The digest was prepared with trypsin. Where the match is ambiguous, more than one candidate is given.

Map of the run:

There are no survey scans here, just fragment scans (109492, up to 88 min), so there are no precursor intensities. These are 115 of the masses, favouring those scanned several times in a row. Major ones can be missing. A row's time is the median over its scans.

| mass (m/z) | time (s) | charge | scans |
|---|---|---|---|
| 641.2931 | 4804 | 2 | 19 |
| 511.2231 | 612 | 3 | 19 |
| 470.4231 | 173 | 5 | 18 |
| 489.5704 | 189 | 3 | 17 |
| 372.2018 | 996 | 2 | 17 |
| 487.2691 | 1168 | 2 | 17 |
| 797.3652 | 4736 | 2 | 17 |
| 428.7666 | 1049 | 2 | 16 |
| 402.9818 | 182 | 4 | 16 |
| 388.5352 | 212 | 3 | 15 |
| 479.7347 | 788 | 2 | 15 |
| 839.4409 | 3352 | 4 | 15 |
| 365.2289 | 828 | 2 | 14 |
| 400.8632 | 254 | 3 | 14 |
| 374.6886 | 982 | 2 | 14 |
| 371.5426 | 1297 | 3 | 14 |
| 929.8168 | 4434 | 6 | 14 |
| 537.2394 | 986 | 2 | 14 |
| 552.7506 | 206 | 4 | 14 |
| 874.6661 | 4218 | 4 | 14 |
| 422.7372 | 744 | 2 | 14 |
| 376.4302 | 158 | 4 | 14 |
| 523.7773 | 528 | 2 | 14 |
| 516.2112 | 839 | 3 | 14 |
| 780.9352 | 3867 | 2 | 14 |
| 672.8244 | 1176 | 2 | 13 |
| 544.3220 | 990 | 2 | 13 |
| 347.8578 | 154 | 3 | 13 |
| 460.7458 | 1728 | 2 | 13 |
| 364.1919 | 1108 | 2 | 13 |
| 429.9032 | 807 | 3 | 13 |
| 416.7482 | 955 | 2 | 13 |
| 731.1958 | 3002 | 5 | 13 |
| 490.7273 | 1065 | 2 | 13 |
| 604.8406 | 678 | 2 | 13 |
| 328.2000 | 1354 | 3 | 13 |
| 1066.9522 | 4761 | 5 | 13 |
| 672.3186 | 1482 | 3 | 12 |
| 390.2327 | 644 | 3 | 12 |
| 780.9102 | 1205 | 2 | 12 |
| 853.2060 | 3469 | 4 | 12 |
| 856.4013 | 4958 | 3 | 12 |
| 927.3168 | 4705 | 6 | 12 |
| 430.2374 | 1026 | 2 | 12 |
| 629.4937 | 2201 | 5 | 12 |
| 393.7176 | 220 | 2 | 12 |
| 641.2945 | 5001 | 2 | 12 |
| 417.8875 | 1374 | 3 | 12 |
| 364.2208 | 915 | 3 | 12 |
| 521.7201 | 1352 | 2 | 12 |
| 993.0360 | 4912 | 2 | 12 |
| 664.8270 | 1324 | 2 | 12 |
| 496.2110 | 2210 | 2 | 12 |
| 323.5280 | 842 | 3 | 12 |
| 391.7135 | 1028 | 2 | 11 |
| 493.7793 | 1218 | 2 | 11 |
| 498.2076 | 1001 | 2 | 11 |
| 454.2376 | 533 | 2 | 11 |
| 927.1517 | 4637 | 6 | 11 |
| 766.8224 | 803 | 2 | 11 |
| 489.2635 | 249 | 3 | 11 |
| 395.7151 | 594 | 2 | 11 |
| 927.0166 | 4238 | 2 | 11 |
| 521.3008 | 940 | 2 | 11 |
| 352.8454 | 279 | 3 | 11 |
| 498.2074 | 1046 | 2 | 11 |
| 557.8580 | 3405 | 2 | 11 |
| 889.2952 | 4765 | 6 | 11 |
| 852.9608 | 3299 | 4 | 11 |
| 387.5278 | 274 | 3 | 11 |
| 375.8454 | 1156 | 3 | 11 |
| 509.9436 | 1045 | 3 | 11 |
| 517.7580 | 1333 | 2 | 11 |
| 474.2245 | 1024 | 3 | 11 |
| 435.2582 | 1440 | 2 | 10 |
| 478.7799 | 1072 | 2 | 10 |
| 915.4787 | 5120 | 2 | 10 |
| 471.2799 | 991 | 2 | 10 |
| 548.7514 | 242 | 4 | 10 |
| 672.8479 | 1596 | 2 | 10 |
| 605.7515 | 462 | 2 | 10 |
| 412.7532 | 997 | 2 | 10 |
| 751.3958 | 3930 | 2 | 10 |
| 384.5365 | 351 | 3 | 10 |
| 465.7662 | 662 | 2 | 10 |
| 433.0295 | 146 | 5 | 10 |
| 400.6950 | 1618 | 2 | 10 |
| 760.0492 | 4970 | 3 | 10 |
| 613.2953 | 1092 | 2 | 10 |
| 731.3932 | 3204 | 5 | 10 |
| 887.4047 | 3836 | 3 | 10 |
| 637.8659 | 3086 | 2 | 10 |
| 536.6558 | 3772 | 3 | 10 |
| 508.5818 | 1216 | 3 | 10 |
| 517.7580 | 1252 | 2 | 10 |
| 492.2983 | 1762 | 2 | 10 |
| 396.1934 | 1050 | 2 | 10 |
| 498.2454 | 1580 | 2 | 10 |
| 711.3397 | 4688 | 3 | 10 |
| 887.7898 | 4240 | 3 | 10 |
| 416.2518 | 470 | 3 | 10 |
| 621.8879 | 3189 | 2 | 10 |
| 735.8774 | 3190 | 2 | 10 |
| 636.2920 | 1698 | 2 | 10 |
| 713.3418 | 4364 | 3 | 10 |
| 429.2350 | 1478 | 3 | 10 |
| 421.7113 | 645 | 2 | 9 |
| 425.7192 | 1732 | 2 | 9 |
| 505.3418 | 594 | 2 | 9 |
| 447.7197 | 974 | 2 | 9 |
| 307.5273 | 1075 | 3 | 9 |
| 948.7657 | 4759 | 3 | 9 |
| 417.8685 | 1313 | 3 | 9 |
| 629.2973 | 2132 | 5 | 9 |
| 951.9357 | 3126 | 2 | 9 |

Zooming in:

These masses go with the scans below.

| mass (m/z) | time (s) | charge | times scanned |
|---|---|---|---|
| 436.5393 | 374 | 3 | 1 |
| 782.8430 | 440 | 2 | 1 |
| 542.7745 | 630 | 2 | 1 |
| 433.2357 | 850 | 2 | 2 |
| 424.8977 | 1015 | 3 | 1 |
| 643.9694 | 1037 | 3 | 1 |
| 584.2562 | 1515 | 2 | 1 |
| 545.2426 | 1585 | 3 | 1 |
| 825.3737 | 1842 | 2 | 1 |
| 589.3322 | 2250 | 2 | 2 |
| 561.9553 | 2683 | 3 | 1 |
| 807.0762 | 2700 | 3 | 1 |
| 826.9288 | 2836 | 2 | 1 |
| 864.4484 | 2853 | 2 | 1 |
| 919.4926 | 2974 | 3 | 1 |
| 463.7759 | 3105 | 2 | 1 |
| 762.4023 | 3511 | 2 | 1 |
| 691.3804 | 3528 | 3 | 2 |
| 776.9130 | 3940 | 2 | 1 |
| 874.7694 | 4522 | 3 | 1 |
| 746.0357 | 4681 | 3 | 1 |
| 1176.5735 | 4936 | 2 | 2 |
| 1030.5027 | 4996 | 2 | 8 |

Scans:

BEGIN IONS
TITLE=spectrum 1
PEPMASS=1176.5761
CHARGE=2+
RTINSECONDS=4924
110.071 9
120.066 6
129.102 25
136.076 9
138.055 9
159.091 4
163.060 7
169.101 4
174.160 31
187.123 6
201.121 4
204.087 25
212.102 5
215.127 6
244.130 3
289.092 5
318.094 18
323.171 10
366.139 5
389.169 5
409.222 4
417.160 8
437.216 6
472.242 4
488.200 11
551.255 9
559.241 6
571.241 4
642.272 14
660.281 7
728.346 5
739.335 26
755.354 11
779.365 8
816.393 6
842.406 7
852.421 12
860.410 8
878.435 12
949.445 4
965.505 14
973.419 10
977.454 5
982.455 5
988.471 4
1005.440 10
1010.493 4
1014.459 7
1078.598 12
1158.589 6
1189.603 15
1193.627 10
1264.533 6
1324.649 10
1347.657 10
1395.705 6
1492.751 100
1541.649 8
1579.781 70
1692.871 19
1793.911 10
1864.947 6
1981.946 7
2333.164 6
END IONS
First choice: SDDVAATLSPAMDILISSNFER (0.99)
Assigned peaks: 244.130 is int(AAT), 318.094 is b(3), 389.169 is a(4), 417.160 is b(4), 488.200 is b(5), 559.241 is b(6), 642.272 is b(7)-H2O, 660.281 is b(7), 739.335 is y(6), 755.354 is b(8)-H2O, 852.421 is y(7), 860.410 is b(9), 965.505 is y(8), 1010.493 is b(11)-H2O, 1078.598 is y(9), 1193.627 is y(10), 1324.649 is y(11), 1395.705 is y(12), 1492.751 is y(13), 1579.781 is y(14), 1692.871 is y(15), 1793.911 is y(16), 1864.947 is y(17)

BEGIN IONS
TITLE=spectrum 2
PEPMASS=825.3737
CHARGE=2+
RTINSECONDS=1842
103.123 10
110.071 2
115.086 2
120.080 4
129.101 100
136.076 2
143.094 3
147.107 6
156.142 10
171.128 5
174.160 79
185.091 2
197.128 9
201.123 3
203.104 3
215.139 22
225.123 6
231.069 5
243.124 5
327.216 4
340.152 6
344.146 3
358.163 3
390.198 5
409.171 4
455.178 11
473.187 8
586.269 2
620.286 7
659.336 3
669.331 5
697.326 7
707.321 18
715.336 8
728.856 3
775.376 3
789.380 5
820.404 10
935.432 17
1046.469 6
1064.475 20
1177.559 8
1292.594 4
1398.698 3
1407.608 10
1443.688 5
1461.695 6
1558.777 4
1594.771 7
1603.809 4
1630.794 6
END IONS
First choice: EIDDLEDLSTENEK (0.99)
Assigned peaks: 129.101 is y(1)-H2O, 215.139 is a(2), 225.123 is b(2)-H2O, 340.152 is b(3)-H2O, 344.146 is int(IDD), 358.163 is b(3), 390.198 is y(3), 455.178 is b(4)-H2O, 473.187 is b(4), 586.269 is b(5), 620.286 is y(5), 707.321 is y(6), 820.404 is y(7), 935.432 is y(8), 1046.469 is y(9)-H2O, 1064.475 is y(9), 1177.559 is y(10), 1292.594 is y(11), 1407.608 is y(12)

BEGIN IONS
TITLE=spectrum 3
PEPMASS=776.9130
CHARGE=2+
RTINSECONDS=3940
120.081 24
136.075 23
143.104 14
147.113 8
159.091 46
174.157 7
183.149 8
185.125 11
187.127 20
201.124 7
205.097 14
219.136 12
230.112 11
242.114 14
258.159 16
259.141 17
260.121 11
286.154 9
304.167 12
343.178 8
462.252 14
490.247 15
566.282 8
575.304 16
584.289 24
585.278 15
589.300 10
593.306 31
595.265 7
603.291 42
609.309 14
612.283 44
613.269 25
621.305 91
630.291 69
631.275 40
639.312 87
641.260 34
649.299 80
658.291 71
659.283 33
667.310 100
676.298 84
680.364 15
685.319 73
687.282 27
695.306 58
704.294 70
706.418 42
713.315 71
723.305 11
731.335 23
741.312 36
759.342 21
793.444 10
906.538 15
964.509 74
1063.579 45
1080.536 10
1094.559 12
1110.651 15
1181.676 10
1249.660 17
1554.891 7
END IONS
First choice: FGVWVGNLAFDTVK (0.99)
Assigned peaks: 120.081 is F immonium, 147.113 is y(1), 159.091 is W immonium, 205.097 is b(2), 286.154 is b(3)-H2O, 304.167 is b(3), 462.252 is y(4), 490.247 is b(4), 680.364 is y(6), 793.444 is y(7), 964.509 is y(9), 1063.579 is y(10), 1249.660 is y(11)

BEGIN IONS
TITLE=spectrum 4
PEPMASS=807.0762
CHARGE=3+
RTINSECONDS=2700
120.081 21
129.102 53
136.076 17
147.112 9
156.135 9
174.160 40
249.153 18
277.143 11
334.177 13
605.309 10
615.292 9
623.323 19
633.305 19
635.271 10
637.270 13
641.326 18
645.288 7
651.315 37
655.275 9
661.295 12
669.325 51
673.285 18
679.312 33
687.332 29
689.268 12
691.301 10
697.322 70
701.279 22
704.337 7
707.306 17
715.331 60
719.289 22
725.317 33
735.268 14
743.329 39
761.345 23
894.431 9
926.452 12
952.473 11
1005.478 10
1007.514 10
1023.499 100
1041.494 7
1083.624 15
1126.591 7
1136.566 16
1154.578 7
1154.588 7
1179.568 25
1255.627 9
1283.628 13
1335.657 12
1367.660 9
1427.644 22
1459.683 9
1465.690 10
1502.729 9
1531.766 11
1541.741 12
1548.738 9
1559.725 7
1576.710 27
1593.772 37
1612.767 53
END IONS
First choice: LEHGDKVDIFEIPETGEYSIK (0.90)
Assigned peaks: 120.081 is F immonium, 129.102 is y(1)-H2O, 136.076 is Y immonium, 147.112 is y(1), 633.305 is y(11)++, 894.431 is b(8), 926.452 is y(8), 1005.478 is y(9)-H2O, 1007.514 is b(9), 1023.499 is y(9), 1126.591 is a(10), 1136.566 is y(10), 1154.588 is b(10), 1255.627 is a(11), 1283.628 is b(11)

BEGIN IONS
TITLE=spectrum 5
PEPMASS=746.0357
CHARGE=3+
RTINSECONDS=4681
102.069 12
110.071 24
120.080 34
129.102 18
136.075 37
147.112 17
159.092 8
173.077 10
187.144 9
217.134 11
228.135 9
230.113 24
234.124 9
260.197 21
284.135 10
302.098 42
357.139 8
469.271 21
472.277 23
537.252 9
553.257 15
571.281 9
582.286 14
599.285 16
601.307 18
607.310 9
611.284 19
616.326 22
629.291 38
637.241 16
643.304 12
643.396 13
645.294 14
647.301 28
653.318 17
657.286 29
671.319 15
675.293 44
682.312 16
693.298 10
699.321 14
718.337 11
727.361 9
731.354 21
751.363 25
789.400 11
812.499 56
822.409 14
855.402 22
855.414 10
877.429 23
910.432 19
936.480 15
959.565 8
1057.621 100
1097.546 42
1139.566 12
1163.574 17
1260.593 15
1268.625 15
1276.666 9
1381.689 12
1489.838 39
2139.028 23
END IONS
First choice: PSGSLEFHLEYVFNGSPDIK (0.99)
Assigned peaks: 110.071 is H immonium, 120.080 is F immonium, 129.102 is y(1)-H2O, 136.075 is Y immonium, 147.112 is y(1), 260.197 is y(2), 357.139 is int(GSPD), 472.277 is y(4), 553.257 is b(6)-H2O, 571.281 is b(6), 616.326 is y(6), 671.319 is b(12)-H2O++, 718.337 is b(7), 751.363 is y(13)-NH3++, 855.402 is b(8), 877.429 is y(8), 1097.546 is b(10), 1139.566 is y(10), 1260.593 is b(11), 1268.625 is y(11), 1381.689 is y(12), 2139.028 is y(19)

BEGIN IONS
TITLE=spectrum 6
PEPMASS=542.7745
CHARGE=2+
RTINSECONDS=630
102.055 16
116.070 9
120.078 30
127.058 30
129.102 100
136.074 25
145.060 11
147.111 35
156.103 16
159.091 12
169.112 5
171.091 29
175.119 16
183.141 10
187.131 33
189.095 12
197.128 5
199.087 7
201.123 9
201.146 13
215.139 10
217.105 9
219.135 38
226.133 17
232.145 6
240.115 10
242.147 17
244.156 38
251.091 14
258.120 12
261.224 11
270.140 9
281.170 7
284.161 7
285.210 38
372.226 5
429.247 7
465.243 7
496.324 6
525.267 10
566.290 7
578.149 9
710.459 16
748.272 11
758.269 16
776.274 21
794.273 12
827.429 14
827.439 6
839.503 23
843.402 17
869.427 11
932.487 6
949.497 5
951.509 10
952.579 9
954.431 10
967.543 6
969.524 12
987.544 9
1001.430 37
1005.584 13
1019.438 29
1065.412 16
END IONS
First choice: LQNYTGNFK (0.90)
Assigned peaks: 120.078 is F immonium, 129.102 is y(1)-H2O, 136.074 is Y immonium, 147.111 is y(1), 242.147 is b(2), 465.243 is y(4), 566.290 is y(5), 843.402 is y(7), 954.431 is y(8)-NH3

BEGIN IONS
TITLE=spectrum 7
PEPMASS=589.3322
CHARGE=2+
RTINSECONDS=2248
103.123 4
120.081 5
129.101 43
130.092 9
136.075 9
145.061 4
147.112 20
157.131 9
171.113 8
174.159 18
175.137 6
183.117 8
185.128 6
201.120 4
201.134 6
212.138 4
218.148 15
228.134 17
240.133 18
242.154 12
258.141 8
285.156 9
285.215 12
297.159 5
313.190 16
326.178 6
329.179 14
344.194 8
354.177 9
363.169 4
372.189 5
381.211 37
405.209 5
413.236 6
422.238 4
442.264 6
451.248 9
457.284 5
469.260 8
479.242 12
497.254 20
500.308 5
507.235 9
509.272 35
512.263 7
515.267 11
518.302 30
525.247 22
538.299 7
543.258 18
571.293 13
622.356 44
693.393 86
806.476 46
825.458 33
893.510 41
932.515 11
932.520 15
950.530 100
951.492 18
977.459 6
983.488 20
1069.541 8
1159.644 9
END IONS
First choice: GGLGSLAIQYAK (0.99)
Assigned peaks: 129.101 is y(1)-H2O, 136.075 is Y immonium, 145.061 is int(GS), 147.112 is y(1), 171.113 is int(GL), 185.128 is int(LA), 201.120 is y(2)-NH3, 218.148 is y(2), 228.134 is b(3), 285.156 is b(4), 344.194 is a(5), 354.177 is b(5)-H2O, 363.169 is int(QYA), 372.189 is b(5), 381.211 is y(3), 509.272 is y(4), 538.299 is b(7)-H2O, 622.356 is y(5), 693.393 is y(6), 806.476 is y(7), 893.510 is y(8), 932.520 is y(9)-H2O, 950.530 is y(9)

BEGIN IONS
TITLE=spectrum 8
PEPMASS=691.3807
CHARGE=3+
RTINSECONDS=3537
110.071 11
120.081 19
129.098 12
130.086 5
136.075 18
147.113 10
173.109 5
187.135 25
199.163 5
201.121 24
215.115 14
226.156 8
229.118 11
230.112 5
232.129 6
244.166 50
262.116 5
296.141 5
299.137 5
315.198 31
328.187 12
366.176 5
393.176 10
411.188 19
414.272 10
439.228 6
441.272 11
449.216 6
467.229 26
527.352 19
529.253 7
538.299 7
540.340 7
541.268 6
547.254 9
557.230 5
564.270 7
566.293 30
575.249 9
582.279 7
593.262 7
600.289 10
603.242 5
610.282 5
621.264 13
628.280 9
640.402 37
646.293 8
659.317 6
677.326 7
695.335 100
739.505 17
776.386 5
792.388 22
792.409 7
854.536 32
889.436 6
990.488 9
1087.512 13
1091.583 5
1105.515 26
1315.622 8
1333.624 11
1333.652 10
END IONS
First choice: DLTHVEPPTDIDVILVAPK (0.99)
Assigned peaks: 110.071 is H immonium, 130.086 is y(1)-NH3, 147.113 is y(1), 201.121 is a(2), 226.156 is y(2)-H2O, 229.118 is b(2), 244.166 is y(2), 315.198 is y(3), 328.187 is int(IDV), 366.176 is int(HVE), 411.188 is int(PPTD), 414.272 is y(4), 439.228 is a(4), 441.272 is int(IDVI), 449.216 is b(4)-H2O, 467.229 is b(4), 527.352 is y(5), 538.299 is a(5), 566.293 is b(5), 677.326 is b(6)-H2O, 695.335 is b(6), 739.505 is y(7), 792.388 is b(7), 854.536 is y(8), 889.436 is b(8), 990.488 is b(9), 1087.512 is b(10)-H2O, 1105.515 is b(10), 1315.622 is b(12)-H2O, 1333.624 is b(12)

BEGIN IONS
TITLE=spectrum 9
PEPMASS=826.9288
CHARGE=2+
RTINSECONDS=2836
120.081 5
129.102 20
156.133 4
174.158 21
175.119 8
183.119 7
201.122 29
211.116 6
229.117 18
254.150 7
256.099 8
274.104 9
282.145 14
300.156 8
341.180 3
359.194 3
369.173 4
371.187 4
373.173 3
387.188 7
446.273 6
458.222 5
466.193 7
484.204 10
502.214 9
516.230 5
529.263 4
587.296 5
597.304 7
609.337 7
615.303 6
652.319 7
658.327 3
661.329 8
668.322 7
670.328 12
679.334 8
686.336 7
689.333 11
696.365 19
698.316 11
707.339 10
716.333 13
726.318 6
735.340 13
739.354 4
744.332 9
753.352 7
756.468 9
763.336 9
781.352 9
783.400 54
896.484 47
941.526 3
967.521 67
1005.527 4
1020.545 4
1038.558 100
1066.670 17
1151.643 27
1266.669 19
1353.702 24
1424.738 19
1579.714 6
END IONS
First choice: EVASDIAALSSYGTIR (0.99)
Assigned peaks: 175.119 is y(1), 201.122 is a(2), 229.117 is b(2), 274.104 is int(ASD), 282.145 is b(3)-H2O, 300.156 is b(3), 359.194 is a(4), 369.173 is b(4)-H2O, 373.173 is int(VASD), 387.188 is b(4), 446.273 is y(4), 484.204 is b(5)-H2O, 502.214 is b(5), 609.337 is y(5), 615.303 is b(6), 668.322 is b(7)-H2O, 686.336 is b(7), 696.365 is y(6), 783.400 is y(7), 896.484 is y(8), 967.521 is y(9), 1020.545 is y(10)-H2O, 1038.558 is y(10), 1151.643 is y(11), 1266.669 is y(12), 1353.702 is y(13), 1424.738 is y(14)

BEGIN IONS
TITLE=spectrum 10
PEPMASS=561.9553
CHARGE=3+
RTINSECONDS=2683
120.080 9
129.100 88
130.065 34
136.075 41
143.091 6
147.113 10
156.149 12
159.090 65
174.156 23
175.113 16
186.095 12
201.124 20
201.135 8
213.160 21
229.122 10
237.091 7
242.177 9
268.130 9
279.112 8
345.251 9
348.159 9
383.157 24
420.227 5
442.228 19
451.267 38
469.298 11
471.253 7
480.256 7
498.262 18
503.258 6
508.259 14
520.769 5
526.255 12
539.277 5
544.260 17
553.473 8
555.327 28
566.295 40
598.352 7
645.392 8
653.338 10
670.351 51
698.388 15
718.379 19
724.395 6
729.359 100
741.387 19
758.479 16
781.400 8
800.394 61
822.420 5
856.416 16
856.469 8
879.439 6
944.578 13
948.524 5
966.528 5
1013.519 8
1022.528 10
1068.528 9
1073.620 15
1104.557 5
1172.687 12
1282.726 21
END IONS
First choice: LKDLNNWAYDYLR (0.90)
Assigned peaks: 136.075 is Y immonium, 159.090 is W immonium, 451.267 is y(3), 566.295 is y(4), 698.388 is b(6), 729.359 is y(5), 800.394 is y(6)
Probable co-eluting peptide: NATVQVESVIEQLKK (3+, m/z 562.65): 147.113 is y(1), 645.392 is y(5), 758.479 is y(6), 944.578 is y(8), 1073.620 is y(9), 1172.687 is y(10)

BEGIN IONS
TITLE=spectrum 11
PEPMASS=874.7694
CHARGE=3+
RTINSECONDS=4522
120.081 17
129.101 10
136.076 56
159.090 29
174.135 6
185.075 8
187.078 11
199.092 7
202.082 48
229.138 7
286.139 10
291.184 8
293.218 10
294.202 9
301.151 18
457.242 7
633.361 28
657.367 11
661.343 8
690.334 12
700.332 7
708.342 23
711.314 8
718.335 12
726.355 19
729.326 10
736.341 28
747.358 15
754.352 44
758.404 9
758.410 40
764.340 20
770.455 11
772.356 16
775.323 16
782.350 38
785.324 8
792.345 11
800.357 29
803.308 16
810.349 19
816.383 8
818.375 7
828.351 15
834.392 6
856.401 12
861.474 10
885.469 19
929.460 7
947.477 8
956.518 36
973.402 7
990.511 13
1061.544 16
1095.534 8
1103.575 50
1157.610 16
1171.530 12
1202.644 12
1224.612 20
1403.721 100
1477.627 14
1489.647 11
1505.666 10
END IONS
First choice: GEVIAEAGEGEEIIYAELDPEFIK with an M+1 precursor (0.90)
Assigned peaks: 120.081 is F immonium, 129.101 is y(1)-H2O, 136.076 is Y immonium, 286.139 is b(3), 633.361 is y(5), 856.401 is b(9), 861.474 is y(7), 990.511 is y(8), 1061.544 is y(9), 1224.612 is y(10)

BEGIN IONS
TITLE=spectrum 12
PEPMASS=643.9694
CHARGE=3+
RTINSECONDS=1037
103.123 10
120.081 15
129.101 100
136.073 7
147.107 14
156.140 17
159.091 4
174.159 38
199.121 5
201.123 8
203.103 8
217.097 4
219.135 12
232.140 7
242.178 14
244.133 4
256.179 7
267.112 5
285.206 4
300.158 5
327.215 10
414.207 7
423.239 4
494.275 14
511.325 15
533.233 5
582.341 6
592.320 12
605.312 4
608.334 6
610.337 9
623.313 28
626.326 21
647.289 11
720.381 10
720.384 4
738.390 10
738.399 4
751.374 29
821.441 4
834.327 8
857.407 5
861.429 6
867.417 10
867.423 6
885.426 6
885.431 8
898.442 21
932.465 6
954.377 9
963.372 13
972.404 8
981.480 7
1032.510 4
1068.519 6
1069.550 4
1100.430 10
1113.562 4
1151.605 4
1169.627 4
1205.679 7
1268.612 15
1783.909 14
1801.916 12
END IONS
First choice: EQRPVQM(ox)M(ox)FQEATFR (0.99)
Assigned peaks: 120.081 is F immonium, 414.207 is b(3), 423.239 is y(3), 494.275 is y(4), 592.320 is b(5)-H2O, 605.312 is y(5)-H2O, 610.337 is b(5), 623.313 is y(5), 720.381 is b(6)-H2O, 738.390 is b(6), 751.374 is y(6), 867.417 is b(7)-H2O, 885.426 is b(7), 898.442 is y(7), 981.480 is y(8)-CH4SO

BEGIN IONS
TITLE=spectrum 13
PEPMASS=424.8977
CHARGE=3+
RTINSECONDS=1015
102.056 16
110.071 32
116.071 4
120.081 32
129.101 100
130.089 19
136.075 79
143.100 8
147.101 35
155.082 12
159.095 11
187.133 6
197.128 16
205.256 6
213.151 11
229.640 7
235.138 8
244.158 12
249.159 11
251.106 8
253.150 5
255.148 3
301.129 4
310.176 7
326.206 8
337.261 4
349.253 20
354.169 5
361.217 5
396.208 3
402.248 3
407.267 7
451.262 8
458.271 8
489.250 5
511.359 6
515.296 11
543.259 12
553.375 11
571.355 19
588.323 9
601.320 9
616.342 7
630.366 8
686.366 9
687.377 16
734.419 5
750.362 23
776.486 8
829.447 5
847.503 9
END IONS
First choice: HYIEITGPVSR with an M+1 precursor (0.85)
Assigned peaks: 102.056 is E immonium, 110.071 is H immonium, 136.075 is Y immonium, 229.640 is y(4)++, 301.129 is b(2), 361.217 is y(3), 396.208 is b(3)-H2O, 458.271 is y(4), 515.296 is y(5), 543.259 is b(4), 616.342 is y(6)

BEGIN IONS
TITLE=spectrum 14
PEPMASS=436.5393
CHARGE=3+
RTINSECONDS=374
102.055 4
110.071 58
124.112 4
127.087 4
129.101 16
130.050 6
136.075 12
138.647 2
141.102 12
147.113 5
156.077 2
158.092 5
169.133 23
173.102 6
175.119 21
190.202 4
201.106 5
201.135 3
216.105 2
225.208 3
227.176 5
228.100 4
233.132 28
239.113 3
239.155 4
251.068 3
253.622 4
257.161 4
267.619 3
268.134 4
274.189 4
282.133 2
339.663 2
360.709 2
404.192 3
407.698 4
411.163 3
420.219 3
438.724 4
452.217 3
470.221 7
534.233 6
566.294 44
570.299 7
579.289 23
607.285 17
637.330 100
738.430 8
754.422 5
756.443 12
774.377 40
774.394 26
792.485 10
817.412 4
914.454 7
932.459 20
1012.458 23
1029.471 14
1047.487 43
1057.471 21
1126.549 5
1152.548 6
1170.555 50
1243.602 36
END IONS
First choice: M(ox)IDGTHAEYVR (0.99)
Assigned peaks: 102.055 is E immonium, 110.071 is H immonium, 136.075 is Y immonium, 158.092 is y(1)-NH3, 175.119 is y(1), 233.132 is a(2), 239.113 is int(TH), 257.161 is y(2)-NH3, 274.189 is y(2), 411.163 is int(DGTH), 420.219 is y(3)-NH3, 470.221 is b(5)-CH4SO, 566.294 is y(4), 607.285 is b(6)-CH4SO, 637.330 is y(5), 774.394 is y(6), 914.454 is y(8)-H2O, 932.459 is y(8), 1029.471 is y(9)-H2O, 1047.487 is y(9)

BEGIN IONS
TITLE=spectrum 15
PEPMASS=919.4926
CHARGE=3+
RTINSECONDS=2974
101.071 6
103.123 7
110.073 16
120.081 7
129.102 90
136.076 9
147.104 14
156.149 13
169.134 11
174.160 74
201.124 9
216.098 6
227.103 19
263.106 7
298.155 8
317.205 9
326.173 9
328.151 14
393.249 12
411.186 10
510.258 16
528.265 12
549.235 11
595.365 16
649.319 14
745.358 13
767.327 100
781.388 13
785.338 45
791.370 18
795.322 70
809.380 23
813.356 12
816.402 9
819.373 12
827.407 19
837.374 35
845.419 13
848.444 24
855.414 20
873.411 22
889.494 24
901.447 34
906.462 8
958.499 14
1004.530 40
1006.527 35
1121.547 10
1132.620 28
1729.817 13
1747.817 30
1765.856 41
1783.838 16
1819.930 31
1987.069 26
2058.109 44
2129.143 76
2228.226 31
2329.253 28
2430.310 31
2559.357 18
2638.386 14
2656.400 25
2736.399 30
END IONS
First choice: VPETTVAAADLLNTNIKDGEITTAGIK with an M+1 precursor (0.90)
Assigned peaks: 129.102 is y(1)-H2O, 169.134 is a(2), 326.173 is b(3), 328.151 is int(PET), 510.258 is b(5)-H2O, 528.265 is b(5), 889.494 is y(9), 1004.530 is y(10), 1132.620 is y(11), 1987.069 is y(19), 2058.109 is y(20), 2129.143 is y(21), 2228.226 is y(22), 2329.253 is y(23), 2430.310 is y(24), 2559.357 is y(25), 2638.386 is y(26)-H2O, 2656.400 is y(26)

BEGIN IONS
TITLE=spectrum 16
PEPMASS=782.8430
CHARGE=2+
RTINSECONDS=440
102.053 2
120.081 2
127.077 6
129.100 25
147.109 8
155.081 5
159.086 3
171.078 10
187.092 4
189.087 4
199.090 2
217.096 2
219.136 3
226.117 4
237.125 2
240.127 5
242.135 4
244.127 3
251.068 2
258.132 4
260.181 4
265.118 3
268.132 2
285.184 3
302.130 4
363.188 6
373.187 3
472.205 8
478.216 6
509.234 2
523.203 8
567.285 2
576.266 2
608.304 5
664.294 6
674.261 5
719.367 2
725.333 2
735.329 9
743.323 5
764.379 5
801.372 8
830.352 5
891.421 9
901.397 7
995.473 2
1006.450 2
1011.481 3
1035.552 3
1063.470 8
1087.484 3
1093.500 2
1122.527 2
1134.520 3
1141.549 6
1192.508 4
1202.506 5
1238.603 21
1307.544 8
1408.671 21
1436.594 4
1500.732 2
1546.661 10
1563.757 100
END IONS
First choice: KEDEGDGVAWDSEK (0.99)
Assigned peaks: 363.188 is y(3), 478.216 is y(4), 664.294 is y(5), 674.261 is b(6), 735.329 is y(6), 830.352 is b(8), 891.421 is y(8), 901.397 is b(9), 1006.450 is y(9), 1063.470 is y(10), 1087.484 is b(10), 1192.508 is y(11), 1202.506 is b(11), 1307.544 is y(12), 1436.594 is y(13)

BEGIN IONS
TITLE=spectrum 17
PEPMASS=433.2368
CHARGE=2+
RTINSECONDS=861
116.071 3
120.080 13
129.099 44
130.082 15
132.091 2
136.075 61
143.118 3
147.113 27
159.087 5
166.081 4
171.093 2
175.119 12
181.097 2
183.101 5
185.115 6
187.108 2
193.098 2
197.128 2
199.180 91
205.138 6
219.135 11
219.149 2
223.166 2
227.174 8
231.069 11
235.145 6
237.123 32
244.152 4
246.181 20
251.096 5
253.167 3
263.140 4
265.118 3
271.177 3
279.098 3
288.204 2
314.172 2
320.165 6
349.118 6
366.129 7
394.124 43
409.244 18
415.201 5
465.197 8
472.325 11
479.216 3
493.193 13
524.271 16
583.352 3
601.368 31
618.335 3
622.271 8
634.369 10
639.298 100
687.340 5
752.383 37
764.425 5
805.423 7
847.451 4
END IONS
First choice: LLDYDVK (0.80)
Assigned peaks: 136.075 is Y immonium, 147.113 is y(1), 199.180 is a(2), 227.174 is b(2), 246.181 is y(2), 279.098 is int(DY), 394.124 is int(DYD), 493.193 is int(DYDV), 524.271 is y(4), 622.271 is y(5)-NH3, 639.298 is y(5), 752.383 is y(6)

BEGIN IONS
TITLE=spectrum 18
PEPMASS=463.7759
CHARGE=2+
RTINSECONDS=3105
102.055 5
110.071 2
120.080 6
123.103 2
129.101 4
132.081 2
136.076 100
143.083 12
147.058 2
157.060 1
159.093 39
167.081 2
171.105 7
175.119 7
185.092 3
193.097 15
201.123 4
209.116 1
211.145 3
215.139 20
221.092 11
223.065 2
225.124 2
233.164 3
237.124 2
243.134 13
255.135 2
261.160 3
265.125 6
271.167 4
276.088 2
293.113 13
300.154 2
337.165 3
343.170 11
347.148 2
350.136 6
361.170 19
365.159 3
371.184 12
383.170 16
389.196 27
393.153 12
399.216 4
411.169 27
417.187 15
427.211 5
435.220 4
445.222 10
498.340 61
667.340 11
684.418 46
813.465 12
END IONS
First choice: LEWPLIR (0.90)
Assigned peaks: 102.055 is E immonium, 159.093 is W immonium, 175.119 is y(1), 215.139 is a(2), 225.124 is b(2)-H2O, 243.134 is b(2), 498.340 is y(4), 684.418 is y(5), 813.465 is y(6)

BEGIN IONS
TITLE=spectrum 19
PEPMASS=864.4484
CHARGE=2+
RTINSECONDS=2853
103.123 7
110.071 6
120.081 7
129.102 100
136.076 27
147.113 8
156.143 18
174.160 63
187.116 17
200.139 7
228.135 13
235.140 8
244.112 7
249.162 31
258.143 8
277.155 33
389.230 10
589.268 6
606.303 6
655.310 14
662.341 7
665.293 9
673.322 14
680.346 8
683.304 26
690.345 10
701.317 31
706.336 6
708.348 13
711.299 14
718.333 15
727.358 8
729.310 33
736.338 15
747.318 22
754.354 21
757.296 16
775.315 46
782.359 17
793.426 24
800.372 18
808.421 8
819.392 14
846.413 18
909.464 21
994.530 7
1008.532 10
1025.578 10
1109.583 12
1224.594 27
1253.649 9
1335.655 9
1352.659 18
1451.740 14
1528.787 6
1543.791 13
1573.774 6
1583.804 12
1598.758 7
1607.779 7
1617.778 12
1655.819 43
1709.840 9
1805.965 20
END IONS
First choice: IYVQDTVYEEVLEK (0.90)
Assigned peaks: 129.102 is y(1)-H2O, 136.076 is Y immonium, 147.113 is y(1), 249.162 is a(2), 258.143 is y(2)-H2O, 277.155 is b(2), 909.464 is y(7), 1008.532 is y(8), 1109.583 is y(9), 1224.594 is y(10), 1335.655 is y(11)-NH3, 1352.659 is y(11), 1451.740 is y(12)

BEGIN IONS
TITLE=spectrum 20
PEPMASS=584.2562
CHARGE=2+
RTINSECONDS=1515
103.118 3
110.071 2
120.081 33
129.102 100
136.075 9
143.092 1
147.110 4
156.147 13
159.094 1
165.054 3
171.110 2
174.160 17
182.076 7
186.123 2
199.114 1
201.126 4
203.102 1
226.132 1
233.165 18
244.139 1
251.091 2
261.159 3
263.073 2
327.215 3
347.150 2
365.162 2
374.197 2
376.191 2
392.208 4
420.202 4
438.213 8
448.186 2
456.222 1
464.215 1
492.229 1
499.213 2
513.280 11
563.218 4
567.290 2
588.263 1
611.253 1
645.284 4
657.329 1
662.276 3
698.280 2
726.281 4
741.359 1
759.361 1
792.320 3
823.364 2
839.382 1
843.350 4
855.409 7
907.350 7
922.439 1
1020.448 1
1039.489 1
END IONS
First choice: FLDM(ox)GKDYY (0.95)
Assigned peaks: 120.081 is F immonium, 136.075 is Y immonium, 233.165 is a(2), 261.159 is b(2), 376.191 is b(3), 448.186 is int(DM(ox)GK), 464.215 is int(GKDY), 588.263 is y(4), 645.284 is y(5), 759.361 is b(7)-CH4SO, 792.320 is y(6), 823.364 is b(7), 843.350 is y(7)-CH4SO, 907.350 is y(7)

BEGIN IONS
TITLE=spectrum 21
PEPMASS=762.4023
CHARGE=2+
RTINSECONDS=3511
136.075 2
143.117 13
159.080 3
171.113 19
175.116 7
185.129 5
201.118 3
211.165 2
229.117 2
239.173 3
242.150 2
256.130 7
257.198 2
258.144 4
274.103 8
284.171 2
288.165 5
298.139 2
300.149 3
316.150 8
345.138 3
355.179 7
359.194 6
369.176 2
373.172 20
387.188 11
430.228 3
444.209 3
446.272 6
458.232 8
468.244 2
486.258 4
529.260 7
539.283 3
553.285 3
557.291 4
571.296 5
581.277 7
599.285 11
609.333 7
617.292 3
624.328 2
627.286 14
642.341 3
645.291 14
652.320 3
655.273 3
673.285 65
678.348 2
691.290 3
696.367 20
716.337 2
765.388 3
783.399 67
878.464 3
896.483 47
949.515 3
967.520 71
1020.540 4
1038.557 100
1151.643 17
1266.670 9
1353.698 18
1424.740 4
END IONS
Compared with scan 9, this peptide measures about 129.05 Da lighter. Shared peaks include scan 9's y(7), y(8), y(9), y(10), y(11), y(12), y(13) and y(14). Shifted by that mass: scan 9's b(6) to 486.258 (b(5) here), b(7) to 557.291 (b(6) here).
First choice: VASDIAALSSYGTIR (0.99)
Assigned peaks: 136.075 is Y immonium, 143.117 is a(2), 171.113 is b(2), 175.116 is y(1), 185.129 is int(IA), 229.117 is int(DI), 258.144 is b(3), 274.103 is int(ASD), 298.139 is int(SDI-H2O), 316.150 is int(SDI), 359.194 is int(ALSS), 373.172 is b(4), 387.188 is int(ASDI), 446.272 is y(4), 468.244 is b(5)-H2O, 486.258 is b(5), 539.283 is b(6)-H2O, 557.291 is b(6), 609.333 is y(5), 696.367 is y(6), 765.388 is y(7)-H2O, 783.399 is y(7), 878.464 is y(8)-H2O, 896.483 is y(8), 949.515 is y(9)-H2O, 967.520 is y(9), 1020.540 is y(10)-H2O, 1038.557 is y(10), 1151.643 is y(11), 1266.670 is y(12), 1353.698 is y(13), 1424.740 is y(14)

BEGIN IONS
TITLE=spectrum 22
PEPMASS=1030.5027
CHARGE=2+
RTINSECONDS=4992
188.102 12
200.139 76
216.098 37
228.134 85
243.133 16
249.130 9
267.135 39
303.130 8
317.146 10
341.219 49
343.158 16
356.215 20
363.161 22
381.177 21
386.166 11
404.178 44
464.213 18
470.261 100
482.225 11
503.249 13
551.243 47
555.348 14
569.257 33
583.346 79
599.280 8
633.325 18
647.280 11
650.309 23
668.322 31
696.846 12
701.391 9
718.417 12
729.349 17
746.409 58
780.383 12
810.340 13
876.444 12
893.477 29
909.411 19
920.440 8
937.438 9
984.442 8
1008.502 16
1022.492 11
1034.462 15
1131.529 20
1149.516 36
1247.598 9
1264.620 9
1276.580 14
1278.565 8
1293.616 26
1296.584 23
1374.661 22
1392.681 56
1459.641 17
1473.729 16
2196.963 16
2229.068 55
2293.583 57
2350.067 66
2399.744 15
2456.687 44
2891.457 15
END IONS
First choice: NIIELYFDNGNVVSTNTF (0.99)
Assigned peaks: 188.102 is int(TN-CO), 200.139 is a(2), 216.098 is int(TN), 228.134 is b(2), 243.133 is int(IE), 267.135 is y(2), 303.130 is int(STN), 317.146 is int(TNT), 341.219 is b(3), 381.177 is y(3), 404.178 is int(STNT), 464.213 is y(4)-H2O, 470.261 is b(4), 482.225 is y(4), 551.243 is y(5)-H2O, 555.348 is a(5), 569.257 is y(5), 583.346 is b(5), 650.309 is y(6)-H2O, 668.322 is y(6), 718.417 is a(6), 746.409 is b(6), 876.444 is b(7)-NH3, 893.477 is b(7), 920.440 is y(9)-H2O, 1008.502 is b(8), 1149.516 is y(11)-H2O, 1276.580 is b(11)-NH3, 1293.616 is b(11), 1296.584 is y(12)-H2O, 1374.661 is b(12)-H2O, 1392.681 is b(12), 1459.641 is y(13)-H2O, 1473.729 is b(13)-H2O

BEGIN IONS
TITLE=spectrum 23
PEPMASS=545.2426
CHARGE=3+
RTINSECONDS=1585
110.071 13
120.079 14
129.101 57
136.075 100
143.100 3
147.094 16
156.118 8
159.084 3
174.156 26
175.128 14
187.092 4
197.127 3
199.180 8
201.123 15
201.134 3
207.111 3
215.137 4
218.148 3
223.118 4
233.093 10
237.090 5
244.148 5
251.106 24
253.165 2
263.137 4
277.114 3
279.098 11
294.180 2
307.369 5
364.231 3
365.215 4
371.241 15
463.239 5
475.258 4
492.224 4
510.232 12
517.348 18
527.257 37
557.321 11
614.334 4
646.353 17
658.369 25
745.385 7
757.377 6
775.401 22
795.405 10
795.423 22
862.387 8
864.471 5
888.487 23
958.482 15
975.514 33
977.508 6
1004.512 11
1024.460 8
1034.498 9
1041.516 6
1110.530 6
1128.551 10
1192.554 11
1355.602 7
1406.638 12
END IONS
First choice: YDYSM(ox)YHTWPVR (0.99)
Assigned peaks: 110.071 is H immonium, 136.075 is Y immonium, 251.106 is a(2), 279.098 is b(2), 371.241 is y(3), 557.321 is y(4), 658.369 is y(5), 795.423 is y(6), 958.482 is y(7), 1128.551 is y(9)-CH4SO, 1192.554 is y(9), 1355.602 is y(10)

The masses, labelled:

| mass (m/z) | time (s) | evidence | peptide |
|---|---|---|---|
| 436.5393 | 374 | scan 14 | M(ox)IDGTHAEYVR |
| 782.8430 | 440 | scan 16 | KEDEGDGVAWDSEK |
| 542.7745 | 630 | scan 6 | LQNYTGNFK |
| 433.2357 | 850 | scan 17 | LLDYDVK (uncertain) |
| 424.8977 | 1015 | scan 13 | HYIEITGPVSR with an M+1 precursor |
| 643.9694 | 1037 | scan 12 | EQRPVQM(ox)M(ox)FQEATFR |
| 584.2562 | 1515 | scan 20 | FLDM(ox)GKDYY |
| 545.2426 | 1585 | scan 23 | YDYSM(ox)YHTWPVR |
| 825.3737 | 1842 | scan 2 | EIDDLEDLSTENEK |
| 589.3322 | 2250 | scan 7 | GGLGSLAIQYAK |
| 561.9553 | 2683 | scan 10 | LKDLNNWAYDYLR |
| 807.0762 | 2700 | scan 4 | LEHGDKVDIFEIPETGEYSIK |
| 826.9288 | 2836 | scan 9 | EVASDIAALSSYGTIR |
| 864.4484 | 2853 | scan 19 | IYVQDTVYEEVLEK |
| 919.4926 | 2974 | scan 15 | VPETTVAAADLLNTNIKDGEITTAGIK with an M+1 precursor |
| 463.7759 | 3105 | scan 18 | LEWPLIR |
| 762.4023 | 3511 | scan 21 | VASDIAALSSYGTIR |
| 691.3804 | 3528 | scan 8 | DLTHVEPPTDIDVILVAPK |
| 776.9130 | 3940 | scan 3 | FGVWVGNLAFDTVK |
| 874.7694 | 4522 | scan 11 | GEVIAEAGEGEEIIYAELDPEFIK with an M+1 precursor |
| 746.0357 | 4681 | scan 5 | PSGSLEFHLEYVFNGSPDIK |
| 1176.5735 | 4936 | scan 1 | SDDVAATLSPAMDILISSNFER |
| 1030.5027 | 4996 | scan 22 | NIIELYFDNGNVVSTNTF |